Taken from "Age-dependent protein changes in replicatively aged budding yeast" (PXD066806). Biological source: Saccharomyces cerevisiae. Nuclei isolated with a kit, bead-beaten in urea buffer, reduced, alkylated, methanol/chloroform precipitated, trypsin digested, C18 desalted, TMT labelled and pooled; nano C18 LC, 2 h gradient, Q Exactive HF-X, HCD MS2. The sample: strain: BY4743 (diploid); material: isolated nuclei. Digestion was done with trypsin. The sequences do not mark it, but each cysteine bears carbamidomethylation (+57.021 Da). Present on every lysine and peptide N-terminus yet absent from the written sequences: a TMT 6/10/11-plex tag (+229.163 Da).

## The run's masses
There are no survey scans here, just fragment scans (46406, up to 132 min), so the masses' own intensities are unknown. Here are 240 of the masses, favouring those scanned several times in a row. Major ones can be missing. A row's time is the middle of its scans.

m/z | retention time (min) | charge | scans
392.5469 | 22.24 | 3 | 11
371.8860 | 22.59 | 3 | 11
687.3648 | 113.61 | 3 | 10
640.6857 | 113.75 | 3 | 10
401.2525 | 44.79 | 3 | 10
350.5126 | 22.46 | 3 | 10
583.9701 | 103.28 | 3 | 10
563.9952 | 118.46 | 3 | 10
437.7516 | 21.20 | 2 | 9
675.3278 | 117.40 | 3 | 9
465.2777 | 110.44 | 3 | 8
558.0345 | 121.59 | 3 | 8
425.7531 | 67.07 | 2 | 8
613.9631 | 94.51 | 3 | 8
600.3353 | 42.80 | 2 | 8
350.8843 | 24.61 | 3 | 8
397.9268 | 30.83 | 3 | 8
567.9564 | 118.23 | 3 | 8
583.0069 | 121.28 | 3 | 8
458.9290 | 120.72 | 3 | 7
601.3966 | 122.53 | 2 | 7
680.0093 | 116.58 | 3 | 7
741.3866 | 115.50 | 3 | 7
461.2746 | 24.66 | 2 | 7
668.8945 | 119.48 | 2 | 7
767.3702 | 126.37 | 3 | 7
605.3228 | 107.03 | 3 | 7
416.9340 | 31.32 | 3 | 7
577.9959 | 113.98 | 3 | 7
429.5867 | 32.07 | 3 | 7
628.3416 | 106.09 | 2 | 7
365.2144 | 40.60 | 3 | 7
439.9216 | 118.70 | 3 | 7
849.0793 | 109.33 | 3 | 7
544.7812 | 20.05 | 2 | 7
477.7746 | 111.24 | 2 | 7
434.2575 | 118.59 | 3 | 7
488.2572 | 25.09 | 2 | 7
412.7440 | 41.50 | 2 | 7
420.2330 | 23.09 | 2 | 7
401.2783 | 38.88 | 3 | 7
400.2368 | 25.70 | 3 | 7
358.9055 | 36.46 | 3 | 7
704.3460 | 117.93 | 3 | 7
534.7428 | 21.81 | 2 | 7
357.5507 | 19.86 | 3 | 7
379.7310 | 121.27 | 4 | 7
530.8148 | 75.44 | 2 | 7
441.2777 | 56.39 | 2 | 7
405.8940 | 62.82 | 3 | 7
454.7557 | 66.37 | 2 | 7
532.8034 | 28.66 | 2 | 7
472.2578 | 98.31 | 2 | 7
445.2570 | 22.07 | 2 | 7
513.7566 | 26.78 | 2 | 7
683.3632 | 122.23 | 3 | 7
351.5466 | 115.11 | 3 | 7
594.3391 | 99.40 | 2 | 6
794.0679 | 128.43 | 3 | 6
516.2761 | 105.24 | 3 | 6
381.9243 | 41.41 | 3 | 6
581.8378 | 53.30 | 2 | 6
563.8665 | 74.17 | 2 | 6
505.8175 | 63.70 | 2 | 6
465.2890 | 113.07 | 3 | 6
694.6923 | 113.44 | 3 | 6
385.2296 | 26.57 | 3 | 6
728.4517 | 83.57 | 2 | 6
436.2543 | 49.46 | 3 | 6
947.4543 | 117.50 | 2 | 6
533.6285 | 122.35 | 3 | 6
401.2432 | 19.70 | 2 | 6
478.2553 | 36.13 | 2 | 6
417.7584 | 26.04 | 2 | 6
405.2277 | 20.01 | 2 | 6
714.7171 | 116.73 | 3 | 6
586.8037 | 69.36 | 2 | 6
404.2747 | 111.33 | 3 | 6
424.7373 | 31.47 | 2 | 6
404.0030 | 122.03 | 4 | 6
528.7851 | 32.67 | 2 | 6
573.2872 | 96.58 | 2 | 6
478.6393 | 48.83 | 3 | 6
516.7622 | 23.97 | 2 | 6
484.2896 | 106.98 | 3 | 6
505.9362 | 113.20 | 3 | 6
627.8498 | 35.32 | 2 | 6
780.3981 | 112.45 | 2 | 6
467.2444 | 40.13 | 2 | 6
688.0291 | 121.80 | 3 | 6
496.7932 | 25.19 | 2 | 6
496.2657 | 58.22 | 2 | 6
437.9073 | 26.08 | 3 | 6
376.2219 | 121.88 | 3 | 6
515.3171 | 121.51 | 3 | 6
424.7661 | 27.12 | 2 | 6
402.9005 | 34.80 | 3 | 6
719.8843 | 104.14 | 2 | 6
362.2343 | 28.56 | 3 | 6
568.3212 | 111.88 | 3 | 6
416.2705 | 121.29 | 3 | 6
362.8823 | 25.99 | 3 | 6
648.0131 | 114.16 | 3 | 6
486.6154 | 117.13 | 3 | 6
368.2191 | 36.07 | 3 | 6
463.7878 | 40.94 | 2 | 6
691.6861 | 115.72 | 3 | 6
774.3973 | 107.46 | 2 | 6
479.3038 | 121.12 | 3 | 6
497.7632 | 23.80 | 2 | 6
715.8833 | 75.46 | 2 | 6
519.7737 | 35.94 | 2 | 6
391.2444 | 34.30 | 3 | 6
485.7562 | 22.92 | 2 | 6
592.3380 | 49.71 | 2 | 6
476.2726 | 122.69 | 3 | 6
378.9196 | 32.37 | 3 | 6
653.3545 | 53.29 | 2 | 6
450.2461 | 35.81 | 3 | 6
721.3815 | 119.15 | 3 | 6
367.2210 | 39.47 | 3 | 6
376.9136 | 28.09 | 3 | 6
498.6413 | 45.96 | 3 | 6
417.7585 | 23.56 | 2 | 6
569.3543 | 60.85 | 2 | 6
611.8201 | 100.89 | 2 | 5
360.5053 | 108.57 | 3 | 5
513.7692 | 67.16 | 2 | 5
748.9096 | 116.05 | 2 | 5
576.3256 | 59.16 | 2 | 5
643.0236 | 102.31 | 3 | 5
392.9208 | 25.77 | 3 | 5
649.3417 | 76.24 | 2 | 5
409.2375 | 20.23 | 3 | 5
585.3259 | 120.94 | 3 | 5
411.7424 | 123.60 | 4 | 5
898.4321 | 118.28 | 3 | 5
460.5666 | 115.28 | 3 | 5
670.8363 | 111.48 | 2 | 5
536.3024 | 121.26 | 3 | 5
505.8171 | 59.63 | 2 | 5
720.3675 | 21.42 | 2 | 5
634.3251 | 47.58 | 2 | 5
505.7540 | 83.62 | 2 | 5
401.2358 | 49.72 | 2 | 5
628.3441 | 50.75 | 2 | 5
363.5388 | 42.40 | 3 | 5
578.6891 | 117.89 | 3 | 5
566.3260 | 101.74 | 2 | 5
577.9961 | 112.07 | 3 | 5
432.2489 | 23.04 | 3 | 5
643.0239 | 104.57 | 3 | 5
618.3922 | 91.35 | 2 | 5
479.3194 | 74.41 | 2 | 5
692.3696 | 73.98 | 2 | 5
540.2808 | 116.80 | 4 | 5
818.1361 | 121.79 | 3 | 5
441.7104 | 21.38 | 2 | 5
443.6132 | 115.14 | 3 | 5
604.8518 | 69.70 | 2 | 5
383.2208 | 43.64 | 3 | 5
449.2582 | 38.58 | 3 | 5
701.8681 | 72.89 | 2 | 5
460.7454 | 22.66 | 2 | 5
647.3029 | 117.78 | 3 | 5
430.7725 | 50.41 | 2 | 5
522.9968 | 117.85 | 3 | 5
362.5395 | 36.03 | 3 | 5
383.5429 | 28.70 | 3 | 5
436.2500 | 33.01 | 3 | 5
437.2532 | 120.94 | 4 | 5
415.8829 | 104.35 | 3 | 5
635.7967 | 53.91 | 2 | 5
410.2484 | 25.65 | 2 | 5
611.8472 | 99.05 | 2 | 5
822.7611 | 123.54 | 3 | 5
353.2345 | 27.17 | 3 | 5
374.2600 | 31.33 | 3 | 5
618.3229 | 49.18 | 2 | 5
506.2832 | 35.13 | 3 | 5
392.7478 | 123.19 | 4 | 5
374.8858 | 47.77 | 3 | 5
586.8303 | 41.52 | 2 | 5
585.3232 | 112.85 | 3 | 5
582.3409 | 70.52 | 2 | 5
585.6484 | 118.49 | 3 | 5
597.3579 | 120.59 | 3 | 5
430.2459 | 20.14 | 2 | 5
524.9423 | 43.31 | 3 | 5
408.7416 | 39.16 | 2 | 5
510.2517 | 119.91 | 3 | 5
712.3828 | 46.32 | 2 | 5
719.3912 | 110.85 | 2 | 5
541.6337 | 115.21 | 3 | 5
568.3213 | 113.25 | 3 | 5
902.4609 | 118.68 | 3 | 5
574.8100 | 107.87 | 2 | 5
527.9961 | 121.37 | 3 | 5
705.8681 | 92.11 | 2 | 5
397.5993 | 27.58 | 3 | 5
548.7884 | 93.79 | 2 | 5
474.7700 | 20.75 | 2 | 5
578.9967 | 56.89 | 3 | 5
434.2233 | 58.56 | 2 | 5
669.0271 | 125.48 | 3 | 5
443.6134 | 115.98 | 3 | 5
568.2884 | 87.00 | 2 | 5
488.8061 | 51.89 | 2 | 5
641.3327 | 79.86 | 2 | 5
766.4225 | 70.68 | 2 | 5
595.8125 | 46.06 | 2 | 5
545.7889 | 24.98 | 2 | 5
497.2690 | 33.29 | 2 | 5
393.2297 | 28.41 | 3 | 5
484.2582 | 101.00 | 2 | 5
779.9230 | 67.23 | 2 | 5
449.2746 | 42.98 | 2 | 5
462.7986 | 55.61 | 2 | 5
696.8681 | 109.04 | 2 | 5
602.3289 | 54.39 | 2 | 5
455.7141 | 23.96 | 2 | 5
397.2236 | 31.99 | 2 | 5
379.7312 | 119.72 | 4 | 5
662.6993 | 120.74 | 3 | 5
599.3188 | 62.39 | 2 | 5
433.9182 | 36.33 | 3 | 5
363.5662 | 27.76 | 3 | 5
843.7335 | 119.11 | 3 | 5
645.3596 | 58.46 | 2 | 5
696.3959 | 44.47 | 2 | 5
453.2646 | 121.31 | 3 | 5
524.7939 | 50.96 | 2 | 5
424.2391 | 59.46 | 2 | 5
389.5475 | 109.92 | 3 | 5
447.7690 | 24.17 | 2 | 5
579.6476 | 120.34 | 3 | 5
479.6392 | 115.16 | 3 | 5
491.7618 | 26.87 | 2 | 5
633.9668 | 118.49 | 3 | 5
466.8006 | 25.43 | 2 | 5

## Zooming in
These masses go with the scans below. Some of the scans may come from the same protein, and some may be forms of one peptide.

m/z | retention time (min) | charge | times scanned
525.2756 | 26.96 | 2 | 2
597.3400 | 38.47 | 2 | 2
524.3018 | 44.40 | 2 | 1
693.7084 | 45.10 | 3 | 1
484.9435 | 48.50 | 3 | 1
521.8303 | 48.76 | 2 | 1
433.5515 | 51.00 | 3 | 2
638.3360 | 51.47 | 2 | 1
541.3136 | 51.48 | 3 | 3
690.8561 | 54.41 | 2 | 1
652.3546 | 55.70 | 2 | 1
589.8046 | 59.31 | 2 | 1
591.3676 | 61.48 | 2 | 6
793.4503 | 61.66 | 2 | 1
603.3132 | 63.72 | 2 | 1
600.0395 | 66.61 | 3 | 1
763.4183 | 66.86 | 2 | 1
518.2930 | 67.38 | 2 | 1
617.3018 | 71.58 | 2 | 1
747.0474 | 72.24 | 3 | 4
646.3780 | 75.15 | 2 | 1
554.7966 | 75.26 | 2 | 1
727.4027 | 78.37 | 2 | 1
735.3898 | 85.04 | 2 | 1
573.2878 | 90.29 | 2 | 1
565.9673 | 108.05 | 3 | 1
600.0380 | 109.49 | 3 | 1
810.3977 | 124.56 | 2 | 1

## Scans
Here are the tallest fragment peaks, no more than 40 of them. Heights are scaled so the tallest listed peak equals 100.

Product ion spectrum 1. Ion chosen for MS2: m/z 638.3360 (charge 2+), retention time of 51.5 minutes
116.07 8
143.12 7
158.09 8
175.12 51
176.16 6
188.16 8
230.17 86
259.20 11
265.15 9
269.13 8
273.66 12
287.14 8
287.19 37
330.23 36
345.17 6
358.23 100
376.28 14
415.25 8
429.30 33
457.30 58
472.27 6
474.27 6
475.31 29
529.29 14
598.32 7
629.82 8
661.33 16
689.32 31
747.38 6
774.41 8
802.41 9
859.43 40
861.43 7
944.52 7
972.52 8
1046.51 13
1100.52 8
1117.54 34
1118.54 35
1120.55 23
Ion assignments: 175.12 = y1 +R, 474.27 = y4 +GIE, 747.38 = y6 +CI, 861.43 = y7 +N, 287.19 = b1 +G, 415.25 = b2 +Q, 529.29 = b3 +N, 689.32 = b4 +C, 802.41 = b5 +I, 859.43 = b6 +G, 972.52 = b7 +I, 158.09 = y1-NH3, 287.14 = y2-NH3, 259.20 = a1, 661.33 = a4, 774.41 = a5, 944.52 = a7, 629.82 = precursor-NH3^2, 230.17 = tag ion
Possible peptides:
* GQNCIGIER [confident]

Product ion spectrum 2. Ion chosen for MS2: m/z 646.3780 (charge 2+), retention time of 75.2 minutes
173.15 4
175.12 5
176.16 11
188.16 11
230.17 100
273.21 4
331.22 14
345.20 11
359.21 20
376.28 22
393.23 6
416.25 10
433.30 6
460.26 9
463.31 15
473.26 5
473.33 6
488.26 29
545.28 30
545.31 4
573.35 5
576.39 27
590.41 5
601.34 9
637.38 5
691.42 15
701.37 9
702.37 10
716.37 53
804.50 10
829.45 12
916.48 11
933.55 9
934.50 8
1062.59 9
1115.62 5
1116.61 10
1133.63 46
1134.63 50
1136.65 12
Ion assignments: 376.28 = y1 +K, 463.31 = y2 +S, 576.39 = y3 +L, 691.42 = y4 +D, 804.50 = y5 +I, 933.55 = y6 +E, 359.21 = b1 +E, 488.26 = b2 +E, 601.34 = b3 +I, 716.37 = b4 +D, 829.45 = b5 +L, 916.48 = b6 +S, 331.22 = a1, 460.26 = a2, 573.35 = a3, 637.38 = precursor-H2O^2, 230.17 = tag ion
Possible peptides:
* EEIDLSK [confident]

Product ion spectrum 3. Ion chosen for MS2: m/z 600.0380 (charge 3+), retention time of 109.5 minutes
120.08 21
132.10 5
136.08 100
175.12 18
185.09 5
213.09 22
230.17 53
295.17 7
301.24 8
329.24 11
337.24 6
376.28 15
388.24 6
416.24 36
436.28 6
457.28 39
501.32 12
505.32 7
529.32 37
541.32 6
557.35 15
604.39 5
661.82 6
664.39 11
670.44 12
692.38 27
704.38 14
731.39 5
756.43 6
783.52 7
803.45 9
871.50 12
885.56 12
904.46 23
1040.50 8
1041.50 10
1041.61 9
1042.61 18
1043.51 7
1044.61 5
Ion assignments: 376.28 = y1 +K, 505.32 = y2 +E, 604.39 = y3 +V, 885.56 = y6 +PAI, 457.28 = b4^2, 541.32 = b6^2 +PA, 230.17 = tag ion
Possible peptides:
* NKPDPAIVEK [probable]

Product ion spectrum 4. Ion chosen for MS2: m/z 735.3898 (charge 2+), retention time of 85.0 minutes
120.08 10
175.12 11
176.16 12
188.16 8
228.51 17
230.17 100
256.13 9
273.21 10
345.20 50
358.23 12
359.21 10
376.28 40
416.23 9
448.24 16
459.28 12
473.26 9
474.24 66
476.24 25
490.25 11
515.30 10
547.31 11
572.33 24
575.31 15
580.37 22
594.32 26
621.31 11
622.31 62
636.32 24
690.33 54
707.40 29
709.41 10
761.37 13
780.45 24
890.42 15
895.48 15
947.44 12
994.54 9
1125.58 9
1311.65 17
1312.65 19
Ion assignments: 376.28 = y1 +K, 580.37 = y3 +GF, 709.41 = y4 +E, 780.45 = y5 +A, 895.48 = y6 +D, 448.24 = y6^2, 994.54 = y7 +V, 1125.58 = y8 +M, 345.20 = b1 +D, 476.24 = b2 +M, 575.31 = b3 +V, 690.33 = b4 +D, 761.37 = b5 +A, 890.42 = b6 +E, 947.44 = b7 +G, 547.31 = a3, 120.08 = Imm-F, 230.17 = tag ion
Possible peptides:
* DMVDAEGFK [confident]

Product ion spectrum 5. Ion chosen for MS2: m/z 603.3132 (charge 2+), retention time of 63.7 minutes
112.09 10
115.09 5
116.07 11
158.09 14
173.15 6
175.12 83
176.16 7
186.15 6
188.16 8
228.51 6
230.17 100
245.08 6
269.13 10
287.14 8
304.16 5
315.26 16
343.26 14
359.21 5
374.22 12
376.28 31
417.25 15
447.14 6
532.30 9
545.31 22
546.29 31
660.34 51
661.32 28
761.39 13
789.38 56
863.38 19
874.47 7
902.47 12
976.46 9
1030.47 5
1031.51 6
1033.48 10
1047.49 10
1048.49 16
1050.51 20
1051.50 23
Ion assignments: 175.12 = y1 +R, 304.16 = y2 +E, 417.25 = y3 +L, 546.29 = y4 +E, 661.32 = y5 +D, 863.38 = y7 +SD, 343.26 = b1 +I, 545.31 = b3 +SD, 660.34 = b4 +D, 789.38 = b5 +E, 902.47 = b6 +L, 1031.51 = b7 +E, 158.09 = y1-NH3, 287.14 = y2-NH3, 315.26 = a1, 761.39 = a5, 874.47 = a6, 245.08 = int. DE, 447.14 = int. SDDE, 112.09 = Imm-R-NH3, 230.17 = tag ion
Possible peptides:
* ISDDELER [confident]

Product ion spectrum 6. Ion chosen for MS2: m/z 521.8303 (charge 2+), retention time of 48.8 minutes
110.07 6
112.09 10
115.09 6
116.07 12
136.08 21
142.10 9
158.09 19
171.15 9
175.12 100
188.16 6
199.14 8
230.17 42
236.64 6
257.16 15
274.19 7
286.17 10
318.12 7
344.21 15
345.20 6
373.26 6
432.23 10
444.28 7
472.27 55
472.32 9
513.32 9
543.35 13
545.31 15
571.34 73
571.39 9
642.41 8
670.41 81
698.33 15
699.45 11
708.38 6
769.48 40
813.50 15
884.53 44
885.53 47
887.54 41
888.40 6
Ion assignments: 175.12 = y1 +R, 274.19 = y2 +V, 373.26 = y3 +V, 472.32 = y4 +V, 571.39 = y5 +V, 699.45 = y6 +Q, 344.21 = b1 +N, 472.27 = b2 +Q, 571.34 = b3 +V, 670.41 = b4 +V, 769.48 = b5 +V, 158.09 = y1-NH3, 257.16 = y2-NH3, 444.28 = a2, 543.35 = a3, 642.41 = a4, 513.32 = precursor-NH3^2, 171.15 = int. VV-CO, 199.14 = int. VV, 112.09 = Imm-R-NH3, 230.17 = tag ion
Possible peptides:
* NQVVVVR [confident]

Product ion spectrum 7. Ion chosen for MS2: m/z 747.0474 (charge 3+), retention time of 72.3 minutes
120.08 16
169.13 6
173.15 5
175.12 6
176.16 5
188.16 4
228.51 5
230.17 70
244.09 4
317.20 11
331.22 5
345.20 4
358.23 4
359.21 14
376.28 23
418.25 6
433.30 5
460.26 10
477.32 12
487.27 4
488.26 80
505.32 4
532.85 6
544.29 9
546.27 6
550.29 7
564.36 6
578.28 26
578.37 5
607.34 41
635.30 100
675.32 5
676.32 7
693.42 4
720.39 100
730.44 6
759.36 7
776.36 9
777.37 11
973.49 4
Ion assignments: 376.28 = y1 +K, 477.32 = y2 +T, 578.37 = y3 +T, 317.20 = b1 +S, 546.27 = b3 +ND, 675.32 = b4 +E, 776.36 = b5 +T, 120.08 = Imm-F, 230.17 = tag ion
Possible peptides:
* SNDETPVFGQDQNTTK [probable]

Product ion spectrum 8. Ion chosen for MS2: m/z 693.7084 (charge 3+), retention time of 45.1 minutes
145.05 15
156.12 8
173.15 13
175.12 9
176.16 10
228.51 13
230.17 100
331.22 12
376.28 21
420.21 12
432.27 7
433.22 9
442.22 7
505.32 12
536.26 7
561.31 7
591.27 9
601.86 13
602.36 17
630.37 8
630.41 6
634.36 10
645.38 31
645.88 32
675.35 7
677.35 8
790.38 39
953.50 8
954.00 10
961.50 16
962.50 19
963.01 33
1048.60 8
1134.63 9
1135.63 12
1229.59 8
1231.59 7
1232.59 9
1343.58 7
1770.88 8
Ion assignments: 376.28 = y1 +K, 505.32 = y2 +E, 634.36 = y3 +E, 601.86 = y6^2 +PNK, 645.38 = y7^2 +S, 331.22 = b1 +T, 432.27 = b2 +T, 561.31 = b3 +E, 675.35 = b4 +N, 790.38 = b5 +D, 230.17 = tag ion, 602.36 = y6^2+i, 645.88 = y7^2+i
Possible peptides:
* TTENDSPNKEEK [confident]

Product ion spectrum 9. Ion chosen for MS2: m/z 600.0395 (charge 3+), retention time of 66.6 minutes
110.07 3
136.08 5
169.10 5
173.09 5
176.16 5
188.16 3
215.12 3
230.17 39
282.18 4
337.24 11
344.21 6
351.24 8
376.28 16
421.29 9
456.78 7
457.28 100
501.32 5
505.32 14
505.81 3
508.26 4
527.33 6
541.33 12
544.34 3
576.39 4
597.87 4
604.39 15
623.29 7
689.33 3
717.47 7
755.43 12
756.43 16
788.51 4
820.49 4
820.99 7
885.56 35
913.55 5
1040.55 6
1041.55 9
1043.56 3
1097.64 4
Same precursor as scan 3, but 43 min earlier. The peaks in common include scan 3's b4^2, b6^2, y1, y2, y3 and y6.
Ion assignments: 376.28 = y1 +K, 505.32 = y2 +E, 604.39 = y3 +V, 717.47 = y4 +I, 788.51 = y5 +A, 885.56 = y6 +P, 1097.64 = y8 +PD, 344.21 = b1 +N, 351.24 = b2^2 +K, 913.55 = b4 +PD, 457.28 = b4^2, 505.81 = b5^2 +P, 541.33 = b6^2 +A, 597.87 = b7^2 +I, 169.10 = int. PA, 282.18 = int. PAI, 230.17 = tag ion
Possible peptides:
* NKPDPAIVEK [confident]

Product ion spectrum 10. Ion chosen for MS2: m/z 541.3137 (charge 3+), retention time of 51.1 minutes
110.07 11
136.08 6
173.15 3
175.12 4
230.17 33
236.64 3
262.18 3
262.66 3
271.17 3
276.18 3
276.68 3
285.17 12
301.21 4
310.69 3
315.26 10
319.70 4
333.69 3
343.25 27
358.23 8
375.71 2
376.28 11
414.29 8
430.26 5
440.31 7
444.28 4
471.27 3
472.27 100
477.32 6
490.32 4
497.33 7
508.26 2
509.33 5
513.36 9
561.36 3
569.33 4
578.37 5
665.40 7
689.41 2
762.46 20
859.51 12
Ion assignments: no ion series assigned
Possible peptides: unknown

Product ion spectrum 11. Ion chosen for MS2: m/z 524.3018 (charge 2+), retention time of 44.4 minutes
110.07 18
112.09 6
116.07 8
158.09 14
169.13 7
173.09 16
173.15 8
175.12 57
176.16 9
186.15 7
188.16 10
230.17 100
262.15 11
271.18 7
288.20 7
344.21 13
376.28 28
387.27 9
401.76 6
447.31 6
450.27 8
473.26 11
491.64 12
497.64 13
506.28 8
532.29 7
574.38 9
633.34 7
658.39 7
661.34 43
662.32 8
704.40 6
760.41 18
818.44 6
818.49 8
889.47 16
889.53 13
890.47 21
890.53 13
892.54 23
Ion assignments: 175.12 = y1 +R, 288.20 = y2 +L, 387.27 = y3 +V, 704.40 = y6 +TSE, 344.21 = b1 +N, 532.29 = b3 +TS, 661.34 = b4 +E, 760.41 = b5 +V, 158.09 = y1-NH3, 271.18 = y2-NH3, 633.34 = a4, 112.09 = Imm-R-NH3, 230.17 = tag ion
Possible peptides:
* NTSEVLR [likely]

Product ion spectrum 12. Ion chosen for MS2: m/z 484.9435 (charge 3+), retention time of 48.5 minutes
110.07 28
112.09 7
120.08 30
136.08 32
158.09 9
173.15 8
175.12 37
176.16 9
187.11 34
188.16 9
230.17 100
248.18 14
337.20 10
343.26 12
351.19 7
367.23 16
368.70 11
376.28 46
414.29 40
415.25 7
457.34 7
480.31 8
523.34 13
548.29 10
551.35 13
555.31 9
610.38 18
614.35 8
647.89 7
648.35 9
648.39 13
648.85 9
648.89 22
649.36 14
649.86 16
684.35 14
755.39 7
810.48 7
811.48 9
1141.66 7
Ion assignments: 376.28 = y1 +K, 523.34 = y2 +F, 610.38 = y3 +S, 351.19 = b4^2, 555.31 = b3-NH3, 684.35 = b4-NH3, 755.39 = b5-NH3, 112.09 = Imm-R-NH3, 120.08 = Imm-F, 230.17 = tag ion
Possible peptides:
* GREEAASFK [confident]

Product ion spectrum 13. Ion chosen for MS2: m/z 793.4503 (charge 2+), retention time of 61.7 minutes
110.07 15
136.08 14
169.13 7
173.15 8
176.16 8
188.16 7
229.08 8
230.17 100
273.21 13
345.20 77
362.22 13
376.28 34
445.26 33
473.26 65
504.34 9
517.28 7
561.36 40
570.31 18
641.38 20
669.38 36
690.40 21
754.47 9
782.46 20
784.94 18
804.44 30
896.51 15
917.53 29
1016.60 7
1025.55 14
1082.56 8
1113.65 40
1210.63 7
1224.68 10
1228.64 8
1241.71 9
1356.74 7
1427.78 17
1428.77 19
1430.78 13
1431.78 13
Ion assignments: 376.28 = y1 +K, 504.34 = y2 +Q, 561.36 = y3 +G, 690.40 = y4 +E, 804.44 = y5 +N, 917.53 = y6 +L, 1016.60 = y7 +V, 1113.65 = y8 +P, 1241.71 = y9 +Q, 345.20 = b1 +D, 473.26 = b2 +Q, 570.31 = b3 +P, 669.38 = b4 +V, 782.46 = b5 +L, 896.51 = b6 +N, 1025.55 = b7 +E, 1082.56 = b8 +G, 1210.63 = b9 +Q, 1224.68 = y9-NH3, 445.26 = a2, 641.38 = a4, 754.47 = a5, 784.94 = precursor-NH3^2, 230.17 = tag ion
Possible peptides:
* DQPVLNEGQK [confident]

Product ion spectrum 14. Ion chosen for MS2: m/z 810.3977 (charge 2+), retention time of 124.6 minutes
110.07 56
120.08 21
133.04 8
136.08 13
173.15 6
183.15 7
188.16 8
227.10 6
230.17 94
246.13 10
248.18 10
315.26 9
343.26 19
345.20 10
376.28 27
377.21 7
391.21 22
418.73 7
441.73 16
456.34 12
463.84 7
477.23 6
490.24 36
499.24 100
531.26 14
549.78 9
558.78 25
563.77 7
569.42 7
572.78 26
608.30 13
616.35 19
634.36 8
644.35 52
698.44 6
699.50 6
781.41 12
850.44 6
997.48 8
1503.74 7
Ion assignments: 345.20 = b1 +D, 531.26 = b3 +EG, 644.35 = b4 +L, 781.41 = b5 +H, 441.73 = b6^2 +T, 997.48 = b7 +D, 499.24 = b7^2, 572.78 = b8^2 +F, 608.30 = b9^2 +A, 490.24 = b7-H2O^2, 563.77 = b8-H2O^2, 616.35 = a4, 110.07 = Imm-H, 120.08 = Imm-F, 133.04 = Imm-C(cam), 230.17 = tag ion
Possible peptides:
* DEGLHTDFACLL [confident]

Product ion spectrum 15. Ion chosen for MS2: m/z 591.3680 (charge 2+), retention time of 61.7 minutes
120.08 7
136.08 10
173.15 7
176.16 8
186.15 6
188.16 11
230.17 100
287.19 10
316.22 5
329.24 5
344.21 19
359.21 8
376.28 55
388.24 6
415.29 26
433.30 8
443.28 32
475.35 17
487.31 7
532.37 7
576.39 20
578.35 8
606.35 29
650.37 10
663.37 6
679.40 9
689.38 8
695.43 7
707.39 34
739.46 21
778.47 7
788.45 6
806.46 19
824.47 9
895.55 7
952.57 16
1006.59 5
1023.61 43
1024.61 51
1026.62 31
Ion assignments: 376.28 = y1 +K, 433.30 = y2 +G, 532.37 = y3 +V, 695.43 = y4 +Y, 895.55 = y6 +TV, 287.19 = b1 +G, 388.24 = b2 +T, 487.31 = b3 +V, 650.37 = b4 +Y, 806.46 = b6 +VG, 415.29 = y2-H2O, 788.45 = b6-H2O, 778.47 = a6, 136.08 = Imm-Y, 230.17 = tag ion
Possible peptides:
* GTVYVGK [confident]

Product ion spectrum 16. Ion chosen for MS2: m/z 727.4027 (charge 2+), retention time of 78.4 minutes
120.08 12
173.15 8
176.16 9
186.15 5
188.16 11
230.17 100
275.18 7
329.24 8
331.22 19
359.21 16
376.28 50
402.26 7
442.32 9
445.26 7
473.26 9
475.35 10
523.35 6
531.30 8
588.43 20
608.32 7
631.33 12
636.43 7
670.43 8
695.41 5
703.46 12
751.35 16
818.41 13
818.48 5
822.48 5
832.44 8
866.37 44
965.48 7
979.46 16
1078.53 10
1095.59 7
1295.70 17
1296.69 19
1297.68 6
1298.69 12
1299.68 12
Ion assignments: 376.28 = y1 +K, 475.35 = y2 +V, 588.43 = y3 +L, 703.46 = y4 +D, 818.48 = y5 +D, 1095.59 = y7 +NY, 359.21 = b1 +E, 473.26 = b2 +N, 751.35 = b4 +YD, 866.37 = b5 +D, 979.46 = b6 +L, 1078.53 = b7 +V, 331.22 = a1, 445.26 = a2, 608.32 = a3, 230.17 = tag ion
Possible peptides:
* ENYDDLVK [confident]

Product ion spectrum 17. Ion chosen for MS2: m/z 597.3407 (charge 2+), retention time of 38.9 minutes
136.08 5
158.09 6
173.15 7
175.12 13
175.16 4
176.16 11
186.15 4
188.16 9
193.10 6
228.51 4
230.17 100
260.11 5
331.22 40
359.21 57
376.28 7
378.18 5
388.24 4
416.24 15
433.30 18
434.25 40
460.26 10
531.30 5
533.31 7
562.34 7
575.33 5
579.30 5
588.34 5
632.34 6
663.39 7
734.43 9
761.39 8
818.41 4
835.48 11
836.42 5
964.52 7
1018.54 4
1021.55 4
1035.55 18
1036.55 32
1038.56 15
Ion assignments: 376.28 = y1 +K, 433.30 = y2 +G, 562.34 = y3 +E, 663.39 = y4 +T, 734.43 = y5 +A, 835.48 = y6 +T, 359.21 = b1 +E, 460.26 = b2 +T, 531.30 = b3 +A, 632.34 = b4 +T, 761.39 = b5 +E, 818.41 = b6 +G, 331.22 = a1, 588.34 = precursor-H2O^2, 230.17 = tag ion
Possible peptides:
* ETATEGK [confident]

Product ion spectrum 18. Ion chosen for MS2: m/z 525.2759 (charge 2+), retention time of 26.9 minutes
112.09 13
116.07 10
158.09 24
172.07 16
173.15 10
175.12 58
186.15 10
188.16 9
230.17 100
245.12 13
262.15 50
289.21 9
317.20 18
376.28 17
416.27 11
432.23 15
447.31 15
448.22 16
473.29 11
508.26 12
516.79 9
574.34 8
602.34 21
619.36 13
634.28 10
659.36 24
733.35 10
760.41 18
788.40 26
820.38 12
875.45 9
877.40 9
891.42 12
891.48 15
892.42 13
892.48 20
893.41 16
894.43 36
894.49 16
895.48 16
Ion assignments: 175.12 = y1 +R, 262.15 = y2 +S, 448.22 = y4 +GE, 634.28 = y6 +GE, 733.35 = y7 +V, 317.20 = b1 +S, 416.27 = b2 +V, 473.29 = b3 +G, 602.34 = b4 +E, 659.36 = b5 +G, 788.40 = b6 +E, 158.09 = y1-NH3, 245.12 = y2-NH3, 289.21 = a1, 574.34 = a4, 760.41 = a6, 112.09 = Imm-R-NH3, 230.17 = tag ion
Possible peptides:
* SVGEGESR [probable]

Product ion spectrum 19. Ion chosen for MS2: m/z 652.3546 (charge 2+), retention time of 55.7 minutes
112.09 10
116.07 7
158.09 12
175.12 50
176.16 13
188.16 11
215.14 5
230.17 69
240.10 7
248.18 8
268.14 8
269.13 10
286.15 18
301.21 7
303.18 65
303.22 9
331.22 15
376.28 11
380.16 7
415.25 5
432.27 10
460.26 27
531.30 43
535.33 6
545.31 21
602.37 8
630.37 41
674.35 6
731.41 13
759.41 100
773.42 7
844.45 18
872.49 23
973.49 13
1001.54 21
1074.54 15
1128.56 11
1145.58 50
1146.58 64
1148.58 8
Ion assignments: 175.12 = y1 +R, 303.18 = y2 +Q, 545.31 = y4 +IE, 674.35 = y5 +E, 773.42 = y6 +V, 844.45 = y7 +A, 973.49 = y8 +E, 331.22 = b1 +T, 460.26 = b2 +E, 531.30 = b3 +A, 630.37 = b4 +V, 759.41 = b5 +E, 872.49 = b6 +I, 1001.54 = b7 +E, 158.09 = y1-NH3, 286.15 = y2-NH3, 303.22 = a1, 432.27 = a2, 602.37 = a4, 731.41 = a5, 112.09 = Imm-R-NH3, 230.17 = tag ion
Possible peptides:
* TEAVEIEQR [confident]

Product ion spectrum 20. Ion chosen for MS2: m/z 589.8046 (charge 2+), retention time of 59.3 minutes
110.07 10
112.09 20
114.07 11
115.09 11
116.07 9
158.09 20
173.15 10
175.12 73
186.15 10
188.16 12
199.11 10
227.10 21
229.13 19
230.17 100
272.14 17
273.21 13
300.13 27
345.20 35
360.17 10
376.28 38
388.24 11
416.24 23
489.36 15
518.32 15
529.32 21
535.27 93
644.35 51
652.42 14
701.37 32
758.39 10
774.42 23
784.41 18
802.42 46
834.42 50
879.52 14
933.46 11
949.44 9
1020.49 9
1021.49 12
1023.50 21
Ion assignments: 175.12 = y1 +R, 535.27 = y5, 834.42 = y8 +ALD, 345.20 = b1 +D, 416.24 = b2 +A, 529.32 = b3 +L, 644.35 = b4 +D, 701.37 = b5 +G, 802.42 = b6 +T, 933.46 = b7 +M, 158.09 = y1-NH3, 229.13 = y2-NH3, 360.17 = y3-NH3, 784.41 = b6-H2O, 388.24 = a2, 774.42 = a6, 112.09 = Imm-R-NH3, 230.17 = tag ion
Possible peptides:
* DALDGTMAR [confident]

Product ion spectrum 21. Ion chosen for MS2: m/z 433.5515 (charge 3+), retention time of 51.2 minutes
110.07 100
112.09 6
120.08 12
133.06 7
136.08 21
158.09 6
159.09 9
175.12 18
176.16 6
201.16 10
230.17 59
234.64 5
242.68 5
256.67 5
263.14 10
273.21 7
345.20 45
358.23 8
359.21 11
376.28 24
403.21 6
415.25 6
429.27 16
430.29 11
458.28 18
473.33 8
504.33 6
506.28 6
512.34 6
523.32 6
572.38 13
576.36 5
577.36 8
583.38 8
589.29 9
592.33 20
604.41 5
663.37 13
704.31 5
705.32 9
Ion assignments: 175.12 = y1 +R, 403.21 = y3 +NN, 589.29 = y4 +W, 704.31 = y5 +D, 345.20 = b1 +D, 458.28 = b2 +I, 158.09 = y1-NH3, 430.29 = a2, 110.07 = Imm-H, 112.09 = Imm-R-NH3, 159.09 = Imm-W, 230.17 = tag ion
Possible peptides:
* DIHDWNNR [confident]

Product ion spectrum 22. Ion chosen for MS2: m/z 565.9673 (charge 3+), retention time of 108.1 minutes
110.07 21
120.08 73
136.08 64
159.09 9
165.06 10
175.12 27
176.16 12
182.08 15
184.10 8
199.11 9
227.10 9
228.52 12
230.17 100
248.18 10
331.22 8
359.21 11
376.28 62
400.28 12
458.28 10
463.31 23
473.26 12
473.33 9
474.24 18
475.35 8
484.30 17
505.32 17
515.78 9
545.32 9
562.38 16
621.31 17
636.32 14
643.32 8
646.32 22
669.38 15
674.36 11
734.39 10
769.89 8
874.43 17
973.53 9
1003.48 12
Ion assignments: 376.28 = y1 +K, 463.31 = y2 +S, 562.38 = y3 +V, 331.22 = b1 +T, 646.32 = b4 +EAD, 874.43 = b6 +ID, 1003.48 = b7 +E, 230.17 = tag ion
Possible peptides:
* TEADIDEMVSK [probable]

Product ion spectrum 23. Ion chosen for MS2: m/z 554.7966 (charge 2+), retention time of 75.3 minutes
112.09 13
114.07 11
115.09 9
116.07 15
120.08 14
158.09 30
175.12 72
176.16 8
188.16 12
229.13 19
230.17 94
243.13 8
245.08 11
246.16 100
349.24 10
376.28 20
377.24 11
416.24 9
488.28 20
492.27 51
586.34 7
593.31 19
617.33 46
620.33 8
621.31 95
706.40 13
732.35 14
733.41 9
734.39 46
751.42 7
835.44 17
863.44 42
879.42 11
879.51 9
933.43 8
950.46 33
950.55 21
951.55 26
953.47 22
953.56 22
Ion assignments: 175.12 = y1 +R, 246.16 = y2 +A, 488.28 = y4 +LE, 617.33 = y5 +E, 732.35 = y6 +D, 377.24 = b1 +F, 492.27 = b2 +D, 621.31 = b3 +E, 734.39 = b4 +L, 863.44 = b5 +E, 158.09 = y1-NH3, 229.13 = y2-NH3, 349.24 = a1, 593.31 = a3, 706.40 = a4, 835.44 = a5, 243.13 = int. EL, 245.08 = int. DE, 112.09 = Imm-R-NH3, 120.08 = Imm-F, 230.17 = tag ion
Possible peptides:
* FDELEAR [confident]

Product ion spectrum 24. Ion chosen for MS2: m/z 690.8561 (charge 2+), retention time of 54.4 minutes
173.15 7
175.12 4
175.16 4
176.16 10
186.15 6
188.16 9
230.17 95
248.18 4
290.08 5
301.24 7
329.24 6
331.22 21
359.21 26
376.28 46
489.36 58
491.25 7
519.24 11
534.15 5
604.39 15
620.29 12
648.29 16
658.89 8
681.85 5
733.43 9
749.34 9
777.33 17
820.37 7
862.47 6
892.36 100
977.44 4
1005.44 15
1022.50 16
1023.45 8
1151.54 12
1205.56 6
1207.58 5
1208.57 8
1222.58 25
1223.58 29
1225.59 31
Ion assignments: 376.28 = y1 +K, 489.36 = y2 +I, 604.39 = y3 +D, 733.43 = y4 +E, 862.47 = y5 +E, 1022.50 = y6 +C, 359.21 = b1 +E, 519.24 = b2 +C, 648.29 = b3 +E, 777.33 = b4 +E, 892.36 = b5 +D, 1005.44 = b6 +I, 331.22 = a1, 491.25 = a2, 620.29 = a3, 749.34 = a4, 977.44 = a6, 681.85 = precursor-H2O^2, 290.08 = int. CE, 534.15 = int. CEED, 230.17 = tag ion
Possible peptides:
* ECEEDIK [confident]

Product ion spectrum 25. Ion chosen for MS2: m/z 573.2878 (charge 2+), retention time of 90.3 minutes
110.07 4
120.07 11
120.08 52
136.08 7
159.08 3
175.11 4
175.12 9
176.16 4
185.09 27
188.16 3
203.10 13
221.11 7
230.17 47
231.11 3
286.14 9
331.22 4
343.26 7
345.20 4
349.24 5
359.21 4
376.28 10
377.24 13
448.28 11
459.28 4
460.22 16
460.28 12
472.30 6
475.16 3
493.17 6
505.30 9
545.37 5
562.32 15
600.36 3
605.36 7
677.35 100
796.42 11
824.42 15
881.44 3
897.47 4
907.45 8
Ion assignments: 120.07 = y1 +T, 221.11 = y2 +T, 377.24 = b1 +F, 448.28 = b2 +A, 505.30 = b3 +G, 562.32 = b4 +G, 677.35 = b5 +D, 824.42 = b6 +F, 203.10 = y2-H2O, 907.45 = b7-H2O, 349.24 = a1, 796.42 = a6, 120.08 = Imm-F, 230.17 = tag ion
Possible peptides:
* FAGGDFTTT [confident]

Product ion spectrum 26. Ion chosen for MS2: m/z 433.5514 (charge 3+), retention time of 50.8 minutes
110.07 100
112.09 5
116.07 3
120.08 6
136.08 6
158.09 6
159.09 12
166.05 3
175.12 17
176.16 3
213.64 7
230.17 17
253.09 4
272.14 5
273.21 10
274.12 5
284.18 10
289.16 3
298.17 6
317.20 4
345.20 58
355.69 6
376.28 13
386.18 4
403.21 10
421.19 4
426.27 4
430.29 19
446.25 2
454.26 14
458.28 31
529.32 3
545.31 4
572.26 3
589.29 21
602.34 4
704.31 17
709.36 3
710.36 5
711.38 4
The same precursor as scan 21 and at about the same time. Shared peaks include scan 21's b1, b2, y1, y3, y4 and y5.
Ion assignments: 175.12 = y1 +R, 289.16 = y2 +N, 403.21 = y3 +N, 589.29 = y4 +W, 704.31 = y5 +D, 421.19 = y6^2 +H, 345.20 = b1 +D, 458.28 = b2 +I, 298.17 = b3^2 +H, 710.36 = b4 +D, 355.69 = b4^2, 158.09 = y1-NH3, 272.14 = y2-NH3, 386.18 = y3-NH3, 572.26 = y4-NH3, 317.20 = a1, 430.29 = a2, 253.09 = int. HD, 110.07 = Imm-H, 112.09 = Imm-R-NH3, 159.09 = Imm-W, 230.17 = tag ion
Possible peptides:
* DIHDWNNR [confident]

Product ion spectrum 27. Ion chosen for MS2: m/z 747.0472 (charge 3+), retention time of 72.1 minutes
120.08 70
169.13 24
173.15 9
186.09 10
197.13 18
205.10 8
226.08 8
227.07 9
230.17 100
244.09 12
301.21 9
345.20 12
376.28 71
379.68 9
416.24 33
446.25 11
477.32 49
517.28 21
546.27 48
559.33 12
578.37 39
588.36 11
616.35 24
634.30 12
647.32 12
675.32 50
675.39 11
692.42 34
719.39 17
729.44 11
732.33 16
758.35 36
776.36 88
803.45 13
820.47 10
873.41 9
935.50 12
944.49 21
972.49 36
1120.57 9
The same precursor as scan 7 and at about the same time. The peaks in common include that scan's b3, b4, b5, y1, y2 and y3.
Ion assignments: 376.28 = y1 +K, 477.32 = y2 +T, 578.37 = y3 +T, 692.42 = y4 +N, 820.47 = y5 +Q, 935.50 = y6 +D, 1120.57 = y8 +GQ, 546.27 = b3 +SND, 675.32 = b4 +E, 776.36 = b5 +T, 873.41 = b6 +P, 972.49 = b7 +V, 675.39 = y4-NH3, 803.45 = y5-NH3, 758.35 = b5-H2O, 647.32 = a4, 944.49 = a7, 169.13 = int. PV-CO, 186.09 = int. GQ, 197.13 = int. PV, 205.10 = int. FG, 244.09 = int. QD, 120.08 = Imm-F, 230.17 = tag ion
Possible peptides:
* SNDETPVFGQDQNTTK [confident]

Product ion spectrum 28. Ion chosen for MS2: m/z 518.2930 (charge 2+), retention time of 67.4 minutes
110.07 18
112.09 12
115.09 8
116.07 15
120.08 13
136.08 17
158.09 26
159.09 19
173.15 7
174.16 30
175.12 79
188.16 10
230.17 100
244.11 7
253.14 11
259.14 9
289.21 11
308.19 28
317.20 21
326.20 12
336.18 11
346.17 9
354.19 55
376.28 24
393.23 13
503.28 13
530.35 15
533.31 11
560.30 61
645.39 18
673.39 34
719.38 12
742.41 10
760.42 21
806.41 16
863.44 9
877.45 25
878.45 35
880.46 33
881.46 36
Ion assignments: 175.12 = y1 +R, 533.31 = y5, 719.38 = y6 +W, 317.20 = b1 +S, 503.28 = b2 +W, 560.30 = b3 +G, 673.39 = b4 +L, 760.42 = b5 +S, 158.09 = y1-NH3, 259.14 = y2-NH3, 346.17 = y3-NH3, 742.41 = b5-H2O, 289.21 = a1, 645.39 = a4, 112.09 = Imm-R-NH3, 159.09 = Imm-W, 230.17 = tag ion
Possible peptides:
* SWGLSTR [confident]

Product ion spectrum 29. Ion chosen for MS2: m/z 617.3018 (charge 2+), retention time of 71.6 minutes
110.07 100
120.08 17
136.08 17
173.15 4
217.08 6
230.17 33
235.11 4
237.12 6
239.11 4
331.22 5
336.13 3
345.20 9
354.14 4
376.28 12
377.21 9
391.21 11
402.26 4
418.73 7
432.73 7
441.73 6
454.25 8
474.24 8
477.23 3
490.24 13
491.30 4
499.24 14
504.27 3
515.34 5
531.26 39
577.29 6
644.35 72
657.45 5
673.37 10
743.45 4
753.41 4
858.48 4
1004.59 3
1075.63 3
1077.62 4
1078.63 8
Compared with scan 14, the neutral mass is about 386.19 Da lighter. Recurring here: that scan's b1, b3, b4, b6^2 and b7^2.
Ion assignments: 237.12 = y2 +FA, 345.20 = b1 +D, 474.24 = b2 +E, 531.26 = b3 +G, 644.35 = b4 +L, 391.21 = b5^2 +H, 441.73 = b6^2 +T, 499.24 = b7^2 +D, 432.73 = b6-H2O^2, 490.24 = b7-H2O^2, 217.08 = int. TD, 239.11 = int. HT, 336.13 = int. HTD-H2O, 354.14 = int. HTD, 110.07 = Imm-H, 120.08 = Imm-F, 230.17 = tag ion
Possible peptides:
* DEGLHTDFA [confident]

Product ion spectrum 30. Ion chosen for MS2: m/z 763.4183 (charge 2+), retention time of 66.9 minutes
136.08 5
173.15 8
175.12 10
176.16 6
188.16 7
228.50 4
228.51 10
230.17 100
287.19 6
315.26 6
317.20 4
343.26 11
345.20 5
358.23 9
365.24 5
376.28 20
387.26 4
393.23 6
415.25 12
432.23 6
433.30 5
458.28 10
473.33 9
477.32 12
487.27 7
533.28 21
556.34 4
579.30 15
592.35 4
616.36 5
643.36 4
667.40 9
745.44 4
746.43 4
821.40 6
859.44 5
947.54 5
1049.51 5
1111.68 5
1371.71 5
Ion assignments: 376.28 = y1 +K, 477.32 = y2 +T, 592.35 = y3 +D, 947.54 = y7, 393.23 = b1 +Y, 579.30 = b3 +AD, 821.40 = b6 +AGN, 1049.51 = b8 +ID, 365.24 = a1, 136.08 = Imm-Y, 230.17 = tag ion
Possible peptides:
* YADAGNIDTK [confident]

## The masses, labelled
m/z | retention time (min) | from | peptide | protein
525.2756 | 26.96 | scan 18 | SVGEGESR | PIS1
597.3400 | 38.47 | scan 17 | ETATEGK | YHR020W
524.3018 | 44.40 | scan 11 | NTSEVLR (uncertain) | PRX1, if the peptide is right
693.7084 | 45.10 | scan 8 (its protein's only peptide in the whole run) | TTENDSPNKEEK | ROK1 (rests on one peptide)
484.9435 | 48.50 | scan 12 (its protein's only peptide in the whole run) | GREEAASFK | PRE10 (rests on one peptide)
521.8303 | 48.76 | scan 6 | NQVVVVR | YHR020W
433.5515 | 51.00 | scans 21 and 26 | DIHDWNNR | RNR2
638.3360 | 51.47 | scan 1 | GQNCIGIER | MSC7
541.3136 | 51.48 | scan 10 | unassigned | -
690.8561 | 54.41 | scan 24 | ECEEDIK | YHR020W
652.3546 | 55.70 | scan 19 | TEAVEIEQR | RNR2
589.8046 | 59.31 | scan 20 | DALDGTMAR | PIS1
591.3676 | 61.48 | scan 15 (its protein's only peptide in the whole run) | GTVYVGK | SPC2 (rests on one peptide)
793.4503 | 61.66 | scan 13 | DQPVLNEGQK | YHR020W
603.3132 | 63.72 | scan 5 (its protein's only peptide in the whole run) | ISDDELER | RPB4 (rests on one peptide)
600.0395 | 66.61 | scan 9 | NKPDPAIVEK | RNR2
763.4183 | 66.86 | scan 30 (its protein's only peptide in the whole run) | YADAGNIDTK | RRP43 (rests on one peptide)
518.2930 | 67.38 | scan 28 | SWGLSTR | YHR020W
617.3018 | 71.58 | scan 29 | DEGLHTDFA | RNR2
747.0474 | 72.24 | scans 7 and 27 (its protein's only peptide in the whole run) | SNDETPVFGQDQNTTK | YOS1 (rests on one peptide)
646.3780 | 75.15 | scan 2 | EEIDLSK | RNR2
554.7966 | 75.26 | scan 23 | FDELEAR | YHR020W
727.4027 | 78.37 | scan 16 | ENYDDLVK | MSC7
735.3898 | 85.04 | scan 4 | DMVDAEGFK | PRX1
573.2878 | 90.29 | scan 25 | FAGGDFTTT | YHR020W
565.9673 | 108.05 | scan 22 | TEADIDEMVSK | MSC7
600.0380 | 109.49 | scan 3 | NKPDPAIVEK | RNR2
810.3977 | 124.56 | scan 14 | DEGLHTDFACLL | RNR2

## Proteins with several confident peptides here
- Scans 1, 16 and 22: 3 peptides of Putative aldehyde dehydrogenase-like protein YHR039C (MSC7, P38694). These scans cover residues 130-140, 386-394 and 400-407 of its 644 residues.
- Scans 2, 3, 9, 14, 19, 21, 26 and 29: 6 peptides of Ribonucleoside-diphosphate reductase small chain 1 (RNR2, P09938). These scans cover residues 111-125, 272-283, 289-298 and 301-309 of its 399 residues.
- Scans 6, 13, 17, 23, 24, 25 and 28: 7 peptides of Putative proline--tRNA ligase YHR020W (YHR020W, P38708). These scans cover residues 151-157, 387-395, 444-450, 549-555, 566-572, 624-630 and 661-670 of its 688 residues.
- Scans 18 and 20: 2 peptides of CDP-diacylglycerol--inositol 3-phosphatidyltransferase (PIS1, P06197). These scans cover residues 56-64 and 131-138 of its 220 residues.